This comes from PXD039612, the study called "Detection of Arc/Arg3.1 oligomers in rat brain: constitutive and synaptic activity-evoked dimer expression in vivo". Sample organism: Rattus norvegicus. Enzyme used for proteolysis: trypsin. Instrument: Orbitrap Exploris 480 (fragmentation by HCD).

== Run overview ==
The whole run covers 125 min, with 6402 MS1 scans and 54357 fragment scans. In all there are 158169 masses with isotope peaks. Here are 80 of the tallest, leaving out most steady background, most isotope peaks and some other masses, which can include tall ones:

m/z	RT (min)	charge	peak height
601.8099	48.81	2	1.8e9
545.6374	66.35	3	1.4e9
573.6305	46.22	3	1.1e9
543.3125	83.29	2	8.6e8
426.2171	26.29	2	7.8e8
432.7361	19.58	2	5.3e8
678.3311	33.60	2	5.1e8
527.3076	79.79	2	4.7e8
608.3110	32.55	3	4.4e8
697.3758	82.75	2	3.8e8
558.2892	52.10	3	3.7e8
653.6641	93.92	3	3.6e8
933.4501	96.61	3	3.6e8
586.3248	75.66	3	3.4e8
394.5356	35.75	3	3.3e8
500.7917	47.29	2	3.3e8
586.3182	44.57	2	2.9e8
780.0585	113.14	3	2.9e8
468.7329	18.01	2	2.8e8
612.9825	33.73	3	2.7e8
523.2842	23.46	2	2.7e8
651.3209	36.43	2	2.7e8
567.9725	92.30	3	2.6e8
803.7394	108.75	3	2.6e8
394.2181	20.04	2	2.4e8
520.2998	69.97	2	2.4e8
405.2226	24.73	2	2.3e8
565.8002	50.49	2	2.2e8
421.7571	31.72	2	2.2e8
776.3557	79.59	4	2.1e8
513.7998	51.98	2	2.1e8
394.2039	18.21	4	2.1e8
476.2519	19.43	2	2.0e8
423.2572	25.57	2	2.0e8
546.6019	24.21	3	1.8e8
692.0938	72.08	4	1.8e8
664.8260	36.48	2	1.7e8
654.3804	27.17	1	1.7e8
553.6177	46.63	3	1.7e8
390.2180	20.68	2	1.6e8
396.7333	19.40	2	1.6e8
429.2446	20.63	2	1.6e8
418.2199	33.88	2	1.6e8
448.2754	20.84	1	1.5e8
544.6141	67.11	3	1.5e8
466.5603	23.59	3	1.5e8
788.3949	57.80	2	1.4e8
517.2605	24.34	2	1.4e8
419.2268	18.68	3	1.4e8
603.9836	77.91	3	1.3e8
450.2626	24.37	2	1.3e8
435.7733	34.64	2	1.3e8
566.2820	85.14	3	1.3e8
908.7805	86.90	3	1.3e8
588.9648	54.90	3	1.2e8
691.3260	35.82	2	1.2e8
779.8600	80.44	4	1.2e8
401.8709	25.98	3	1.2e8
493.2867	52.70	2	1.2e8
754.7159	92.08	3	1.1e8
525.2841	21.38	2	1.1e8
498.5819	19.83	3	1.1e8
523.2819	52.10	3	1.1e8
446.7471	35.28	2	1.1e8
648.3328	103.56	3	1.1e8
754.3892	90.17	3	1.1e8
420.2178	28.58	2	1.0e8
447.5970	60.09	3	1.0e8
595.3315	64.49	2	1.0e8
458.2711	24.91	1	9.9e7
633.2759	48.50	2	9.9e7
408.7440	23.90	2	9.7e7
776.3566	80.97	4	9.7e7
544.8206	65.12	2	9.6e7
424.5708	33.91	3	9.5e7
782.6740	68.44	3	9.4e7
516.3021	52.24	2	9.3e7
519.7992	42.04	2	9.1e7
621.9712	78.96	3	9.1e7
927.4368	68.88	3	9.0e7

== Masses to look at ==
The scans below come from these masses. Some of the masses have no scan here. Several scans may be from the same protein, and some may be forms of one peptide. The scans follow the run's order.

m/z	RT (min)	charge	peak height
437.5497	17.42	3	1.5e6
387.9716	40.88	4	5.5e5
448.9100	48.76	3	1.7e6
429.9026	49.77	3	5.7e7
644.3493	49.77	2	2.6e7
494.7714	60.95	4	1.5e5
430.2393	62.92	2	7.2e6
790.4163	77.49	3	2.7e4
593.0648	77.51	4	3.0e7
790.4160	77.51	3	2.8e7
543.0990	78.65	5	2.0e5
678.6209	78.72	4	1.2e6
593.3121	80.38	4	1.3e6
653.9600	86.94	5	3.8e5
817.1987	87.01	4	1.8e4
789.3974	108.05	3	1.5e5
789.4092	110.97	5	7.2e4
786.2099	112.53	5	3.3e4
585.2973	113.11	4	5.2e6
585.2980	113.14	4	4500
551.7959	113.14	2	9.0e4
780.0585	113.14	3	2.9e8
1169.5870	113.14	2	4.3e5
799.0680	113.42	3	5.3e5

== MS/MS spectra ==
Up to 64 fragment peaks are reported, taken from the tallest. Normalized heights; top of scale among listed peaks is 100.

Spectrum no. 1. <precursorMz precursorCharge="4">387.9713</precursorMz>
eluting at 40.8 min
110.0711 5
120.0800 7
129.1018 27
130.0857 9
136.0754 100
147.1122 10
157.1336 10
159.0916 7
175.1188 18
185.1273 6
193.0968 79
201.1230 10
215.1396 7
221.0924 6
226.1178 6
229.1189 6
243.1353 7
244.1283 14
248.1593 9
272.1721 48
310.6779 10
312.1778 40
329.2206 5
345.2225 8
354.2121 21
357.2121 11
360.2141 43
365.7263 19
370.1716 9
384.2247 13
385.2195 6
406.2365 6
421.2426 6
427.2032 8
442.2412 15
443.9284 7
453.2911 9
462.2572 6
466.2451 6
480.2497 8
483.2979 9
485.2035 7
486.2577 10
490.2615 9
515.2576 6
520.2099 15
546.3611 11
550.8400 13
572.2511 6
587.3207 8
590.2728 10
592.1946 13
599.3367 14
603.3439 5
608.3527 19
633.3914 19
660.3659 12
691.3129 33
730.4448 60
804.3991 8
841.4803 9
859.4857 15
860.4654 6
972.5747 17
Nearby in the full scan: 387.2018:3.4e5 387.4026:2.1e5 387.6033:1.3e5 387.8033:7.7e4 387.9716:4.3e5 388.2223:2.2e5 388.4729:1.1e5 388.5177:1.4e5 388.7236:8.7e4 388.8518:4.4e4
Peptide call: GYLDKLEPSK[Carbamidomethyl]ITK
How sure: favoured
Annotation: y1 147.1122, y2 248.1593, y4 546.3611, y5 633.3914, y6 730.4448, y6++ 365.7263, y7 859.4857, y8 972.5747, y9++ 550.8400, y10++ 608.3527, b2 221.0924, y1-H2O 129.1018, y1-NH3 130.0857, y6-NH3++ 357.2121, y7-H2O 841.4803, y7-H2O++ 421.2426, y10-H2O++ 599.3367, a2 193.0968, int LD-CO 201.1230, int IT 215.1396, int LD 229.1189, int LE 243.1353, int DK 244.1283, int DKLE 486.2577, imm. Y 136.0754

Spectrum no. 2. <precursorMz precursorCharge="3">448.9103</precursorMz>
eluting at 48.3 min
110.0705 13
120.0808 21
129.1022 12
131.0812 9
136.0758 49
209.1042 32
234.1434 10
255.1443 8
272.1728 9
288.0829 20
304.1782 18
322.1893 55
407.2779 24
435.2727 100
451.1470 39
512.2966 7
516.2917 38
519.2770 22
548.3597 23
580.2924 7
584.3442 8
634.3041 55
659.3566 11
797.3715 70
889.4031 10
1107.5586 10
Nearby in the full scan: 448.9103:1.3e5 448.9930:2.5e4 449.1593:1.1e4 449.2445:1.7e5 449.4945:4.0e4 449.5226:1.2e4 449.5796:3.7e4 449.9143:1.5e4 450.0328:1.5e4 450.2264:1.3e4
Peptide call: HALIIYDD[Carbamidomethyl]LSK
How sure: favoured
Annotation: y2 234.1434, y4 519.2770, y5 634.3041, y6 797.3715, b2 209.1042, b3 322.1893, b4 435.2727, b5 548.3597, y1-H2O 129.1022, b3-H2O 304.1782, a4 407.2779, int DD[Carbamidomethyl] 288.0829, int YDD[Carbamidomethyl] 451.1470, imm. H 110.0705, imm. Y 136.0758

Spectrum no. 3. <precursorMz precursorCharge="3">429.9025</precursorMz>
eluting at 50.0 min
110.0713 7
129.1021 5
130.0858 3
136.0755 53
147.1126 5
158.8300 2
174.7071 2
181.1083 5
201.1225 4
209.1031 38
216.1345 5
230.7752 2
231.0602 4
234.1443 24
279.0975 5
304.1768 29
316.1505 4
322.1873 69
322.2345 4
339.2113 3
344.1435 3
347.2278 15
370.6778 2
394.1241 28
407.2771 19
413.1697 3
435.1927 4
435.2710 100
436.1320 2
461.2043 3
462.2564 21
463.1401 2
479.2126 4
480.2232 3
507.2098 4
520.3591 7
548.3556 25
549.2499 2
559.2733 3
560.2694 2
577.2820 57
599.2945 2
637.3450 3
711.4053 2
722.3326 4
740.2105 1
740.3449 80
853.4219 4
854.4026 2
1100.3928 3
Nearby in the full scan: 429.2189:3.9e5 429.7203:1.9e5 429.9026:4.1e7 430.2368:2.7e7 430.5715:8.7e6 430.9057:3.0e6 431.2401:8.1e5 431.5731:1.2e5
Peptide call: HALIIYDDLSK
How sure: secure
Annotation: y1 147.1126, y2 234.1443, y3 347.2278, y4 462.2564, y5 577.2820, y6 740.3449, y6++ 370.6778, y7 853.4219, b2 209.1031, b3 322.1873, b4 435.2710, b5 548.3556, y1-H2O 129.1021, y1-NH3 130.0858, y2-H2O 216.1345, y5-H2O 559.2733, y6-H2O 722.3326, b3-H2O 304.1768, a2 181.1083, a4 407.2771, a5 520.3591, int LS 201.1225, int DD 231.0602, int YD 279.0975, int DLS 316.1505, int DDL 344.1435, int YDD 394.1241, int IYDD 507.2098, imm. H 110.0713, imm. Y 136.0755

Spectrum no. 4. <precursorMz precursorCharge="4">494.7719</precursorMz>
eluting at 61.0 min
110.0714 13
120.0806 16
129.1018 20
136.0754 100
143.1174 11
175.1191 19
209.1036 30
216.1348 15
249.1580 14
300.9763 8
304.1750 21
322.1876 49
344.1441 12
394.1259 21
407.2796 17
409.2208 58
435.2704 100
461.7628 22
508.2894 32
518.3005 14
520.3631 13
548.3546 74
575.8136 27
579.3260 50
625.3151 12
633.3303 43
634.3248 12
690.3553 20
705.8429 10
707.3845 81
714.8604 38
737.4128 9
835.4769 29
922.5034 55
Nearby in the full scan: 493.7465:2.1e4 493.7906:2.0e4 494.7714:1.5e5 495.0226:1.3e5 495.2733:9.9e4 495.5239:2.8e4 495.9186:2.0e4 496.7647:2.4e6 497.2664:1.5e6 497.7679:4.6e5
Relative to scan 3, this peptide measures about 688.37 Da heavier. The peaks in common include that scan's b2, b3, b4 and b5. Moved by the same mass, divided by the ion's charge: that scan's y1 to 835.4769 (y7 here), y2 to 922.5034 (y8 here), y6++ to 714.8604 (y12++ here).
Peptide call: HALIIYDDLSKQAVAYR
How sure: secure
Annotation: y1 175.1191, y3 409.2208, y4 508.2894, y5 579.3260, y6 707.3845, y7 835.4769, y8 922.5034, y8++ 461.7628, y9++ 518.3005, y10++ 575.8136, y11++ 633.3303, y12++ 714.8604, b2 209.1036, b3 322.1876, b4 435.2704, b5 548.3546, y6-NH3 690.3553, b3-H2O 304.1750, a4 407.2796, a5 520.3631, int SK 216.1348, int DDL 344.1441, int YDD 394.1259, imm. H 110.0714, imm. Y 136.0754

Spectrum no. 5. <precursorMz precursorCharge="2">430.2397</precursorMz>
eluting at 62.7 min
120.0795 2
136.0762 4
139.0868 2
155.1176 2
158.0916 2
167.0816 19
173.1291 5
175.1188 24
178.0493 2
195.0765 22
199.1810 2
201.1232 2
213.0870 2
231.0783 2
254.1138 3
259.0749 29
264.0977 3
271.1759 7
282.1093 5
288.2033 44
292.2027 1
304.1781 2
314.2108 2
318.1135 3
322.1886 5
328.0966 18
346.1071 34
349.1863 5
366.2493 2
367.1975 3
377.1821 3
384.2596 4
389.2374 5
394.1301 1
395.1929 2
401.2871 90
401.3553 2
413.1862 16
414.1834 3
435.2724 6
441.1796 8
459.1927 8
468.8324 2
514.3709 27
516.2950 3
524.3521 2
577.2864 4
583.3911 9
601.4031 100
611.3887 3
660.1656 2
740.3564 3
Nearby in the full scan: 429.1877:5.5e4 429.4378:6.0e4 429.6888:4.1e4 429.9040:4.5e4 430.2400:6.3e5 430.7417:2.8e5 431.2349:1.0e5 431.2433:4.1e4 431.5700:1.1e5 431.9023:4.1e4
Peptide call: Q[Ammonia-loss]M[Oxidation]SLLLR
How sure: probable
Annotation: y1 175.1188, y2 288.2033, y3 401.2871, y4 514.3709, y5 601.4031, b2 259.0749, b3 346.1071, b4 459.1927, y1-NH3 158.0916, y2-NH3 271.1759, y3-NH3 384.2596, y5-H2O 583.3911, y5-H2O++ 292.2027, b2-CH4SO 195.0765, b3-CH4SO 282.1093, b3-H2O 328.0966, b4-CH4SO 395.1929, b4-H2O 441.1796, a2 231.0783, a3 318.1135, int SL-CO 173.1291, int SL 201.1232

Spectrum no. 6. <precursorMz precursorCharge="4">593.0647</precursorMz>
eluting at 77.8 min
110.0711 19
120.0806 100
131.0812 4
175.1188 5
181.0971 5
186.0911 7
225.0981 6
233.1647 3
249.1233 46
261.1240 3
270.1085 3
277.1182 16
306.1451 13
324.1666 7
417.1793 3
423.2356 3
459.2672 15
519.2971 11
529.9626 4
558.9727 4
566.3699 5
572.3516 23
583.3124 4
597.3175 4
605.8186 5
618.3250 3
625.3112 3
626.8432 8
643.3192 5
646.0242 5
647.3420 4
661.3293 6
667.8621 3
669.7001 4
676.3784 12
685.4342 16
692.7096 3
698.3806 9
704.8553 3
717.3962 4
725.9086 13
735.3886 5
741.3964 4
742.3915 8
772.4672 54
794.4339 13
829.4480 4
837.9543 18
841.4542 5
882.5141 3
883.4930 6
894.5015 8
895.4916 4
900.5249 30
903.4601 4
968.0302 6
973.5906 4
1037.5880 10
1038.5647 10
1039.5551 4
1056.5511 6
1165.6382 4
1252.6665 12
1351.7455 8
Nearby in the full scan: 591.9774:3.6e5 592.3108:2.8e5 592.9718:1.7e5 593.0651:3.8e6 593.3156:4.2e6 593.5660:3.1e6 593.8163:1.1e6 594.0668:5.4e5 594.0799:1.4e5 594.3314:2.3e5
Peptide call: FESAFLSHVVSQHQSLLGNIR
How sure: secure
Annotation: y1 175.1188, y4 459.2672, y5 572.3516, y6 685.4342, y7 772.4672, y8 900.5249, y9 1037.5880, y9++ 519.2971, y10 1165.6382, y11 1252.6665, y11++ 626.8432, y12 1351.7455, y12++ 676.3784, y13++ 725.9086, y14++ 794.4339, y14+++ 529.9626, y15++ 837.9543, y15+++ 558.9727, y16++ 894.5015, y17++ 968.0302, y19+++ 698.3806, y20+++ 741.3964, b2 277.1182, y8-H2O 882.5141, y8-NH3 883.4930, y11-NH3++ 618.3250, y12-NH3++ 667.8621, y13-NH3++ 717.3962, y15-NH3++ 829.4480, b4-H2O 417.1793, a2 249.1233, int SH 225.0981, int SAF 306.1451, int SHV 324.1666, int SHVV 423.2356, imm. H 110.0711, imm. F 120.0806

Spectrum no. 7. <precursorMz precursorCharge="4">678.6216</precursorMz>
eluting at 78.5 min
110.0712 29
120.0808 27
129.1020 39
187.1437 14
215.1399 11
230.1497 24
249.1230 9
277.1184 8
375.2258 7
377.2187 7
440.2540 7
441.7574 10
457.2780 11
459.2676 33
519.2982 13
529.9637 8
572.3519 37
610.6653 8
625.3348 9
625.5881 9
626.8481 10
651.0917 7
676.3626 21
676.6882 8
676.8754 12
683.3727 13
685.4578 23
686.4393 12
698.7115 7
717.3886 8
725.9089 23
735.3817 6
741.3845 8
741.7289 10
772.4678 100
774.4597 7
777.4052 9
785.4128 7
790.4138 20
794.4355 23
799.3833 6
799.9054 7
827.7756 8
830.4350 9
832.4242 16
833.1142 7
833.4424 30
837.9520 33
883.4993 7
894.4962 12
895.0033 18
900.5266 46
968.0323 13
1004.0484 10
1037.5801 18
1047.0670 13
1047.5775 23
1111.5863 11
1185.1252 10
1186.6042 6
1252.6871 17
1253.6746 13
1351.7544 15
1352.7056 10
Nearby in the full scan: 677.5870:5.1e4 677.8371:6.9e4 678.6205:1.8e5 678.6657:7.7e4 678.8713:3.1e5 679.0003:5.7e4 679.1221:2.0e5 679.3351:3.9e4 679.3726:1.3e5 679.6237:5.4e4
Compared with scan 6, this peptide measures about 342.23 Da heavier. Recurring here: scan 6's y12, y12++, y13++, y14++, y14+++, y16++, y17++ and y20+++.
Peptide call: ITKFESAFLSHVVSQHQSLLGNIR
How sure: secure
Annotation: y4 459.2676, y5 572.3519, y7 772.4678, y8 900.5266, y9++ 519.2982, y11 1252.6871, y11++ 626.8481, y12 1351.7544, y12++ 676.3626, y13++ 725.9089, y14++ 794.4355, y14+++ 529.9637, y16++ 894.4962, y17++ 968.0323, y19++ 1047.0670, y20++ 1111.5863, y20+++ 741.3845, y21++ 1185.1252, y21+++ 790.4138, y22+++ 833.1142, b2 215.1399, b7 777.4052, b9 1037.5801, b15++ 837.9520, y8-NH3 883.4993, y8-H2O++ 441.7574, y13-NH3++ 717.3886, a2 187.1437, int TK 230.1497, int FE-CO 249.1230, int FE 277.1184, int TKF 377.2187, imm. H 110.0712, imm. F 120.0808, y16++ iso1 895.0033, y19++ iso1 1047.5775

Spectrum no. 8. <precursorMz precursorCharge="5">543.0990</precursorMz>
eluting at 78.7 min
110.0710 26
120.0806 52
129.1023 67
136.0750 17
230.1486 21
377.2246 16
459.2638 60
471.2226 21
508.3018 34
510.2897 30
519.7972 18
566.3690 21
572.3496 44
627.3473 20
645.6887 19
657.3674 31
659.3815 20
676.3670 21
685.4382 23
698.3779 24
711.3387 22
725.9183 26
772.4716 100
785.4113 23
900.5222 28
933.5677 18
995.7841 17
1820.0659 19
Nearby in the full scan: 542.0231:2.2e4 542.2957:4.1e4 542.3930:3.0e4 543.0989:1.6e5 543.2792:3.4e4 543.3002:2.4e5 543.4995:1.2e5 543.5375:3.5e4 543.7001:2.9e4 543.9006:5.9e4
Same neutral mass as scan 7, at another charge and at about the same time. The peaks in common include scan 7's y4, y5, y7, y8, y12++ and y13++.
Peptide call: ITKFESAFLSHVVSQHQSLLGNIR
How sure: probable
Annotation: y4 459.2638, y5 572.3496, y6 685.4382, y7 772.4716, y8 900.5222, y12++ 676.3670, y13++ 725.9183, y17+++ 645.6887, y19+++ 698.3779, b9-H2O++ 510.2897, int TK 230.1486, imm. H 110.0710, imm. F 120.0806

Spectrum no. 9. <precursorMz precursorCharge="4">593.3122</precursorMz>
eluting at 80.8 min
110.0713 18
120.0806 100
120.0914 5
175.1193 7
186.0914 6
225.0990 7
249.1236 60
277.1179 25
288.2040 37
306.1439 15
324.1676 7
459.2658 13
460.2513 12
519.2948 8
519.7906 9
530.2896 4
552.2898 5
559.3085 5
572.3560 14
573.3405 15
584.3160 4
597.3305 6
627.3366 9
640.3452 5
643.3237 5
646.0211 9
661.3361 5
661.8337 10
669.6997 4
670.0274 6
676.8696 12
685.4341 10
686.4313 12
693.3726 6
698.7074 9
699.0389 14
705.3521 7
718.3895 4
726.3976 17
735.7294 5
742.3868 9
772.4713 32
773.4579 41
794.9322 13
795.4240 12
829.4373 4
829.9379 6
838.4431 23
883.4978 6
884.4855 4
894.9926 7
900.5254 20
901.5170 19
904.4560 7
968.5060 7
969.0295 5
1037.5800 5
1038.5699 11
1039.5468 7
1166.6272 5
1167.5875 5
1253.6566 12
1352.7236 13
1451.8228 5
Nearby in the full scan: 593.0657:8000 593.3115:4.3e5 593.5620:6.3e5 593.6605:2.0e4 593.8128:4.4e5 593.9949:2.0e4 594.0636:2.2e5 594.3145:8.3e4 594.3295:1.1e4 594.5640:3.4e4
Relative to scan 6, this peptide measures about 0.99 Da heavier. Recurring here: scan 6's b2 and y1. Shifted by that mass: scan 6's y4 to 460.2513, y5 to 573.3405, y6 to 686.4313, y7 to 773.4579, y8 to 901.5170.
Peptide call: FESAFLSHVVSQHQSLLGN[Deamidated]IR
How sure: secure
Annotation: y1 175.1193, y2 288.2040, y4 460.2513, y5 573.3405, y6 686.4313, y7 773.4579, y8 901.5170, y9 1038.5699, y9++ 519.7906, y10 1166.6272, y11 1253.6566, y11++ 627.3366, y12 1352.7236, y12++ 676.8696, y13 1451.8228, y13++ 726.3976, y14++ 794.9322, y14+++ 530.2896, y15++ 838.4431, y15+++ 559.3085, y16++ 894.9926, y17+++ 646.0211, y18+++ 669.6997, y19+++ 698.7074, b2 277.1179, y8-H2O 883.4978, y8-NH3 884.4855, y15-H2O++ 829.4373, y15-NH3++ 829.9379, a2 249.1236, int SH 225.0990, int SAF 306.1439, int SHV 324.1676, imm. H 110.0713, imm. F 120.0806, y19+++ iso1 699.0389

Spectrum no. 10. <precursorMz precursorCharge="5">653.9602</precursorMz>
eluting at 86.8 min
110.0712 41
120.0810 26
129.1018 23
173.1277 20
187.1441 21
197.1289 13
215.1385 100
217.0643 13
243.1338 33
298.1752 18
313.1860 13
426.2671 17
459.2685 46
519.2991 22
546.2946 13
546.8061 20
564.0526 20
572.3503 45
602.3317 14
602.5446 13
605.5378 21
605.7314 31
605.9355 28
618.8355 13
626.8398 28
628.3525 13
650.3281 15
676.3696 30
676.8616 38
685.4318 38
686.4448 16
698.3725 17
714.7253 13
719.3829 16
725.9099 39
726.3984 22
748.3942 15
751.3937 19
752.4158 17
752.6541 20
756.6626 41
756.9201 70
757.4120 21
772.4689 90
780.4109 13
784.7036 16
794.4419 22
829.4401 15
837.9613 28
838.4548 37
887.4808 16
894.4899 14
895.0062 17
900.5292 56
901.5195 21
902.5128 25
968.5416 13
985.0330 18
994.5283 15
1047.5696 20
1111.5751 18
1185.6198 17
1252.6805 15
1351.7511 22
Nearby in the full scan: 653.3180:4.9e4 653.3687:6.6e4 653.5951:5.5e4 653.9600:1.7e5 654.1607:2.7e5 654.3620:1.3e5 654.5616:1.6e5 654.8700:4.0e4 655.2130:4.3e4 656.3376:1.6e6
Against scan 8, the neutral mass is about 554.31 Da heavier. Shared peaks include that scan's y4, y5, y6, y7, y8, y12++, y13++ and y19+++.
Peptide call: LEPSKITKFESAFLSHVVSQHQSLLGNIR
How sure: secure
Annotation: y4 459.2685, y5 572.3503, y6 685.4318, y7 772.4689, y8 900.5292, y9++ 519.2991, y11 1252.6805, y11++ 626.8398, y12 1351.7511, y12++ 676.3696, y13++ 725.9099, y14++ 794.4419, y15++ 837.9613, y16++ 894.4899, y19+++ 698.3725, y20++ 1111.5751, y27^5 605.5378, b2 243.1338, y15-NH3++ 829.4401, y18-H2O++ 994.5283, b7-NH3 752.4158, a2 215.1385, int PSK 313.1860, imm. H 110.0712, imm. F 120.0810

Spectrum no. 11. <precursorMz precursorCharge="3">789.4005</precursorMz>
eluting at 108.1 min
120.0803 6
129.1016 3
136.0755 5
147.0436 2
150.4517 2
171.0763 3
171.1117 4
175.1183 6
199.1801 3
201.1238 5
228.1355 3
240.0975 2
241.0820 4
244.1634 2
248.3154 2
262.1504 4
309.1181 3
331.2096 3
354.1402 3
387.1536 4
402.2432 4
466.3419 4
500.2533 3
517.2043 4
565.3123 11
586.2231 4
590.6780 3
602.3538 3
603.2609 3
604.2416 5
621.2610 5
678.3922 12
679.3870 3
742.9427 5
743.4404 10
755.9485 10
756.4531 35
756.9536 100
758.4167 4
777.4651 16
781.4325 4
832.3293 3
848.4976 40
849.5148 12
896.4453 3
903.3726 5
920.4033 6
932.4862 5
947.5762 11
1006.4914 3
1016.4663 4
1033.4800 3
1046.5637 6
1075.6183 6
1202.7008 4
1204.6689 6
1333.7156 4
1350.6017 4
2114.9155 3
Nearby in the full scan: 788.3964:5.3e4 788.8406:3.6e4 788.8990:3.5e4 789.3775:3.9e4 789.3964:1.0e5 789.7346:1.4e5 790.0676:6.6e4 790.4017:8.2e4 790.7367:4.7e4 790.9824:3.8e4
Peptide call: [Carbamidomethyl]-QGQYSPMAIEEQVAVIYAGVR
How sure: uncertain
Annotation: y1 175.1183, y3 331.2096, y4 402.2432, y5 565.3123, y6 678.3922, y7 777.4651, y8 848.4976, y9 947.5762, y10 1075.6183, y11 1204.6689, y12 1333.7156, b5 621.2610, b8 920.4033, b9 1033.4800, b3-NH3 354.1402, b4-NH3 517.2043, b5-H2O 603.2609, b5-NH3 604.2416, b7-NH3 832.3293, b8-NH3 903.3726, b9-NH3 1016.4663, int AGV 228.1355, int EEQ 387.1536, imm. Y 136.0755

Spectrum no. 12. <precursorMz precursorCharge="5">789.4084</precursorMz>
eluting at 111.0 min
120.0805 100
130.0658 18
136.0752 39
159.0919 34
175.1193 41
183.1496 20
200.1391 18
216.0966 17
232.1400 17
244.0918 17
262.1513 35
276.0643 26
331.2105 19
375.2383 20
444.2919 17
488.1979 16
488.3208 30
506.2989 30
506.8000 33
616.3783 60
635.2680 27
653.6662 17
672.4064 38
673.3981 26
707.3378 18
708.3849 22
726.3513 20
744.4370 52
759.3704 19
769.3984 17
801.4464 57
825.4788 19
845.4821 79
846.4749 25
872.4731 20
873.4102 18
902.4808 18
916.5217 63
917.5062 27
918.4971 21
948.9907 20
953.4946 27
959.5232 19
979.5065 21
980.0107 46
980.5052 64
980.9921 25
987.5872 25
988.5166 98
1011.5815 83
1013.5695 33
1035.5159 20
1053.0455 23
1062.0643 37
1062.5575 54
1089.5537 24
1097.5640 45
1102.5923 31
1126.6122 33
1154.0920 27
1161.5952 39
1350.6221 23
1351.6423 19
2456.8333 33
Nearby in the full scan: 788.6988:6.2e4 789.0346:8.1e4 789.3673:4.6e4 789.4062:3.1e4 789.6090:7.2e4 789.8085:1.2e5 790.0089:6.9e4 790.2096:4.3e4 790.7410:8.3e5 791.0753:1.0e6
Peptide call: QVAGTM[Oxidation]KLELAQYREVAAFAQFGSDLDAATQQLLSR
How sure: probable
Annotation: y1 175.1193, y2 262.1513, y3 375.2383, y4 488.3208, y5 616.3783, y6 744.4370, y7 845.4821, y8 916.5217, y10 1102.5923, b18++ 988.5166, b19++ 1062.0643, b20++ 1097.5640, b21++ 1161.5952, b18-H2O++ 979.5065, b18-NH3++ 980.0107, b19-H2O++ 1053.0455, a2 200.1391, imm. F 120.0805, imm. Y 136.0752, b18-NH3++ iso1 980.5052, b19++ iso1 1062.5575
Likely co-fragmented peptide: DC[Carbamidomethyl]PVSSYNEWDPLEEVIVGR (3+, m/z 788.70): y2 232.1400, b2 276.0643, y3 331.2105, y4 444.2919, y6 672.4064, y7 801.4464, y9 1011.5815, y10 1126.6122

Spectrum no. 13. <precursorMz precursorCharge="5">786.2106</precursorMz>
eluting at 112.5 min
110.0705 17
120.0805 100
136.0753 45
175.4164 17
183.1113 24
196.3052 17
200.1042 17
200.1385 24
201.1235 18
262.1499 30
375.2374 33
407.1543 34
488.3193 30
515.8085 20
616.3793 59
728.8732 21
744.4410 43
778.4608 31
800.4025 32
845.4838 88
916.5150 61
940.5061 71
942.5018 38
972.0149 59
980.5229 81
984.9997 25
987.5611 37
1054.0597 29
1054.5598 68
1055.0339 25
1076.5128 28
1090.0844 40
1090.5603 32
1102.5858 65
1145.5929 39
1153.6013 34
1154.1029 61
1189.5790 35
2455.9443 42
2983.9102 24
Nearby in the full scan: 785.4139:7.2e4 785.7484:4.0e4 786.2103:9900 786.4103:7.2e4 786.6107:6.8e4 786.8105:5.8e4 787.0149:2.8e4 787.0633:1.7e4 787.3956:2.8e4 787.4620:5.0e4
Relative to scan 12, this peptide measures about 15.99 Da lighter. Recurring here: that scan's y2, y3, y4, y5, y6, y7, y8 and y10. Moved by the same mass, divided by the ion's charge: that scan's b18++ to 980.5229, b19++ to 1054.0597, b21++ to 1153.6013.
Peptide call: QVAGTMKLELAQYREVAAFAQFGSDLDAATQQLLSR
How sure: probable
Annotation: y2 262.1499, y3 375.2374, y4 488.3193, y5 616.3793, y6 744.4410, y7 845.4838, y8 916.5150, y9 987.5611, y10 1102.5858, b18++ 980.5229, b19++ 1054.0597, b21++ 1153.6013, y14-H2O++ 728.8732, b10-NH3 1054.5598, b18-NH3++ 972.0149, a2 200.1385, int LS-H2O 183.1113, int AQ 200.1042, int LS 201.1235, int FGSD 407.1543, imm. F 120.0805, imm. Y 136.0753, b21++ iso1 1154.1029

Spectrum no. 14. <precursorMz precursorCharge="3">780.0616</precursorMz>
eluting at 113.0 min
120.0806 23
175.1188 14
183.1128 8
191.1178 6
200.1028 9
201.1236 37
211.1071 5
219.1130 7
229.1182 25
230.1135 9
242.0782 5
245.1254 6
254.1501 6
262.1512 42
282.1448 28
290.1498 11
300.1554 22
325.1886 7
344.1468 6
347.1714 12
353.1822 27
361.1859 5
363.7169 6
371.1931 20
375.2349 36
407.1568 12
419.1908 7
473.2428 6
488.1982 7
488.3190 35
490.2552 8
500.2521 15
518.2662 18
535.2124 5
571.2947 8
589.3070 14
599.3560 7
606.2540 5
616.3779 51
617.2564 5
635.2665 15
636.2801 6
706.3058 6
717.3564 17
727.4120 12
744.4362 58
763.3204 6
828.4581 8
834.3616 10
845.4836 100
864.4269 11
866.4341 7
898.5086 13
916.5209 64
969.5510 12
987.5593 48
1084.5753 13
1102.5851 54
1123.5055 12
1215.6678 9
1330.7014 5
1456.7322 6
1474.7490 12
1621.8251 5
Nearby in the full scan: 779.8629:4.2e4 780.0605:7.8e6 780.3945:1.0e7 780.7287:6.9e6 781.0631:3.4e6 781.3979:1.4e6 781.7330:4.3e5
Relative to scan 13, this peptide measures about 1588.85 Da lighter. Recurring here: that scan's y3, y4, y5, y6, y7, y8, y9 and y10.
Peptide call: EVAAFAQFGSDLDAATQQLLSR
How sure: secure
Annotation: y1 175.1188, y2 262.1512, y3 375.2349, y4 488.3190, y5 616.3779, y6 744.4362, y7 845.4836, y8 916.5209, y9 987.5593, y10 1102.5851, y11 1215.6678, y12 1330.7014, y14 1474.7490, y15 1621.8251, b2 229.1182, b3 300.1554, b4 371.1931, b5 518.2662, b7 717.3564, b8 864.4269, b11 1123.5055, y2-NH3 245.1254, y5-NH3 599.3560, y6-NH3 727.4120, y6-H2O++ 363.7169, y7-NH3 828.4581, y8-H2O 898.5086, y9-H2O 969.5510, y10-H2O 1084.5753, y14-H2O 1456.7322, y16-H2O++ 866.4341, b2-H2O 211.1071, b3-H2O 282.1448, b4-H2O 353.1822, b5-H2O 500.2521, a2 201.1236, int AF-CO 191.1178, int AQ 200.1028, int AF 219.1130, int TQ 230.1135, int AAF 290.1498, int DLD 344.1468, int FAQ 347.1714, int AAFA 361.1859, int FGSD 407.1568, imm. F 120.0806

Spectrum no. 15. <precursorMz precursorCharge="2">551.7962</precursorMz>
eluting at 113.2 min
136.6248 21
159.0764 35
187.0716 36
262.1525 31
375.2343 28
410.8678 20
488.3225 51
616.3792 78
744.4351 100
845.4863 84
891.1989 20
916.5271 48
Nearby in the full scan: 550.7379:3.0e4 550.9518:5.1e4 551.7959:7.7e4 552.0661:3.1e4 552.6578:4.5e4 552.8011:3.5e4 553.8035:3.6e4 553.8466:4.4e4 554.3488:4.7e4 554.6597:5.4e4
Compared with scan 14, this peptide measures about 1235.59 Da lighter. The two peak together, so the shorter may have broken off the longer in the ion source. Recurring here: that scan's y2, y3, y4, y5, y6, y7 and y8.
Peptide call: DAATQQLLSR
How sure: secure
Annotation: y2 262.1525, y3 375.2343, y4 488.3225, y5 616.3792, y6 744.4351, y7 845.4863, y8 916.5271, b2 187.0716, a2 159.0764

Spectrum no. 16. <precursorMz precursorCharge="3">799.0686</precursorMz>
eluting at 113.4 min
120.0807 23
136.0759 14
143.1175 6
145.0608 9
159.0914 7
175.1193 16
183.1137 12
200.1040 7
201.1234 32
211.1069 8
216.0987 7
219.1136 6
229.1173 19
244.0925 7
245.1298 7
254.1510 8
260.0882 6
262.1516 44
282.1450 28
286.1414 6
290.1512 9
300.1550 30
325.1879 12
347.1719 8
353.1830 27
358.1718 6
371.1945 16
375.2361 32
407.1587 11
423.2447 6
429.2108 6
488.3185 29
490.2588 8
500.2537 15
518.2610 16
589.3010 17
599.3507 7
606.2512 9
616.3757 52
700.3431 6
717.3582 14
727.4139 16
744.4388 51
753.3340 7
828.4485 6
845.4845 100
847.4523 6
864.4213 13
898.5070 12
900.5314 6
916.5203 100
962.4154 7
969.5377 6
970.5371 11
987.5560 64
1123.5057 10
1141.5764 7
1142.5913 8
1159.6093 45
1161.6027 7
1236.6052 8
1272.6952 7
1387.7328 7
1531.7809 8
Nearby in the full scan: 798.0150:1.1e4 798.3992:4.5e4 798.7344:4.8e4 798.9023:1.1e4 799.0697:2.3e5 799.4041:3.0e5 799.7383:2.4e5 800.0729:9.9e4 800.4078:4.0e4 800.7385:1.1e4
Against scan 14, this peptide measures about 57.02 Da heavier. The peaks in common include that scan's y2, y3, y4, y5, y6, y7, y8 and y9. Shifted by that mass: scan 14's y10 to 1159.6093, y11 to 1272.6952, y12 to 1387.7328, y14 to 1531.7809.
Peptide call: EVAAFAQFGSDLD[Carbamidomethyl]AATQQLLSR
How sure: probable
Annotation: y1 175.1193, y2 262.1516, y3 375.2361, y4 488.3185, y5 616.3757, y6 744.4388, y7 845.4845, y7++ 423.2447, y8 916.5203, y9 987.5560, y10 1159.6093, y11 1272.6952, y12 1387.7328, y14 1531.7809, b2 229.1173, b3 300.1550, b4 371.1945, b5 518.2610, b6 589.3010, b7 717.3582, b8 864.4213, b11 1123.5057, b12 1236.6052, y5-NH3 599.3507, y6-NH3 727.4139, y7-NH3 828.4485, y8-H2O 898.5070, y9-H2O 969.5377, y9-NH3 970.5371, y10-H2O 1141.5764, y10-NH3 1142.5913, b2-H2O 211.1069, b3-H2O 282.1450, b4-H2O 353.1830, b5-H2O 500.2537, b7-NH3 700.3431, a2 201.1234, int GS 145.0608, int AQ 200.1040, int D[Carbamidomethyl]A-CO 216.0987, int AF 219.1136, int D[Carbamidomethyl]A 244.0925, int GSD 260.0882, int LD[Carbamidomethyl] 286.1414, int AAF 290.1512, int FAQ 347.1719, int TQQ 358.1718, int FGSD 407.1587, int ATQQ 429.2108, imm. F 120.0807

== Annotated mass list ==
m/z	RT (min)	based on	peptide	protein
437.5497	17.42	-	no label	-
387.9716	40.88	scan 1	GYLDKLEPSK[Carbamidomethyl]ITK (uncertain)	Atp5f1a, if the peptide is right
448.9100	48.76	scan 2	HALIIYDD[Carbamidomethyl]LSK (uncertain)	Atp5f1a, if the peptide is right
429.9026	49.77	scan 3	HALIIYDDLSK	Atp5f1a
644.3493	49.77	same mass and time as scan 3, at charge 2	HALIIYDDLSK	Atp5f1a
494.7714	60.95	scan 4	HALIIYDDLSKQAVAYR	Atp5f1a
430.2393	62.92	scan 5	Q[Ammonia-loss]M[Oxidation]SLLLR	Atp5f1a
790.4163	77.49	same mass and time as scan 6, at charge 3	FESAFLSHVVSQHQSLLGNIR	Atp5f1a
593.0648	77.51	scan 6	FESAFLSHVVSQHQSLLGNIR	Atp5f1a
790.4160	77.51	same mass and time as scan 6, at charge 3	FESAFLSHVVSQHQSLLGNIR	Atp5f1a
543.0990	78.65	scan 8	ITKFESAFLSHVVSQHQSLLGNIR	Atp5f1a
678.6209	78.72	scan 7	ITKFESAFLSHVVSQHQSLLGNIR	Atp5f1a
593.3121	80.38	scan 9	FESAFLSHVVSQHQSLLGN[Deamidated]IR	Atp5f1a
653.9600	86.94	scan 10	LEPSKITKFESAFLSHVVSQHQSLLGNIR	Atp5f1a
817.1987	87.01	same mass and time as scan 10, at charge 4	LEPSKITKFESAFLSHVVSQHQSLLGNIR	Atp5f1a
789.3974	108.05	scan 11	[Carbamidomethyl]-QGQYSPMAIEEQVAVIYAGVR (only a guess)	Atp5f1a, if the peptide is right
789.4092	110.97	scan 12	QVAGTM[Oxidation]KLELAQYREVAAFAQFGSDLDAATQQLLSR	Atp5f1a
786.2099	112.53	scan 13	QVAGTMKLELAQYREVAAFAQFGSDLDAATQQLLSR	Atp5f1a
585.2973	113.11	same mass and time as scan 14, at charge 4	EVAAFAQFGSDLDAATQQLLSR	Atp5f1a
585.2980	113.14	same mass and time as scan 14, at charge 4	EVAAFAQFGSDLDAATQQLLSR	Atp5f1a
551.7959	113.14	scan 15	DAATQQLLSR	Atp5f1a
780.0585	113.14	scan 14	EVAAFAQFGSDLDAATQQLLSR	Atp5f1a
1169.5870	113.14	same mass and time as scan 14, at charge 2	EVAAFAQFGSDLDAATQQLLSR	Atp5f1a
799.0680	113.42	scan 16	EVAAFAQFGSDLD[Carbamidomethyl]AATQQLLSR	Atp5f1a

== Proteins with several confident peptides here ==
- Scans 3, 4, 5, 6, 7, 8, 9, 10, 12, 13, 14, 15 and 16: 9 peptides of ATP synthase F(1) complex subunit alpha, mitochondrial (Atp5f1a, P15999). These scans cover residues 306-329, 428-463 and 499-527 of its 553 residues. Scans 1, 2 and 11 may belong here too.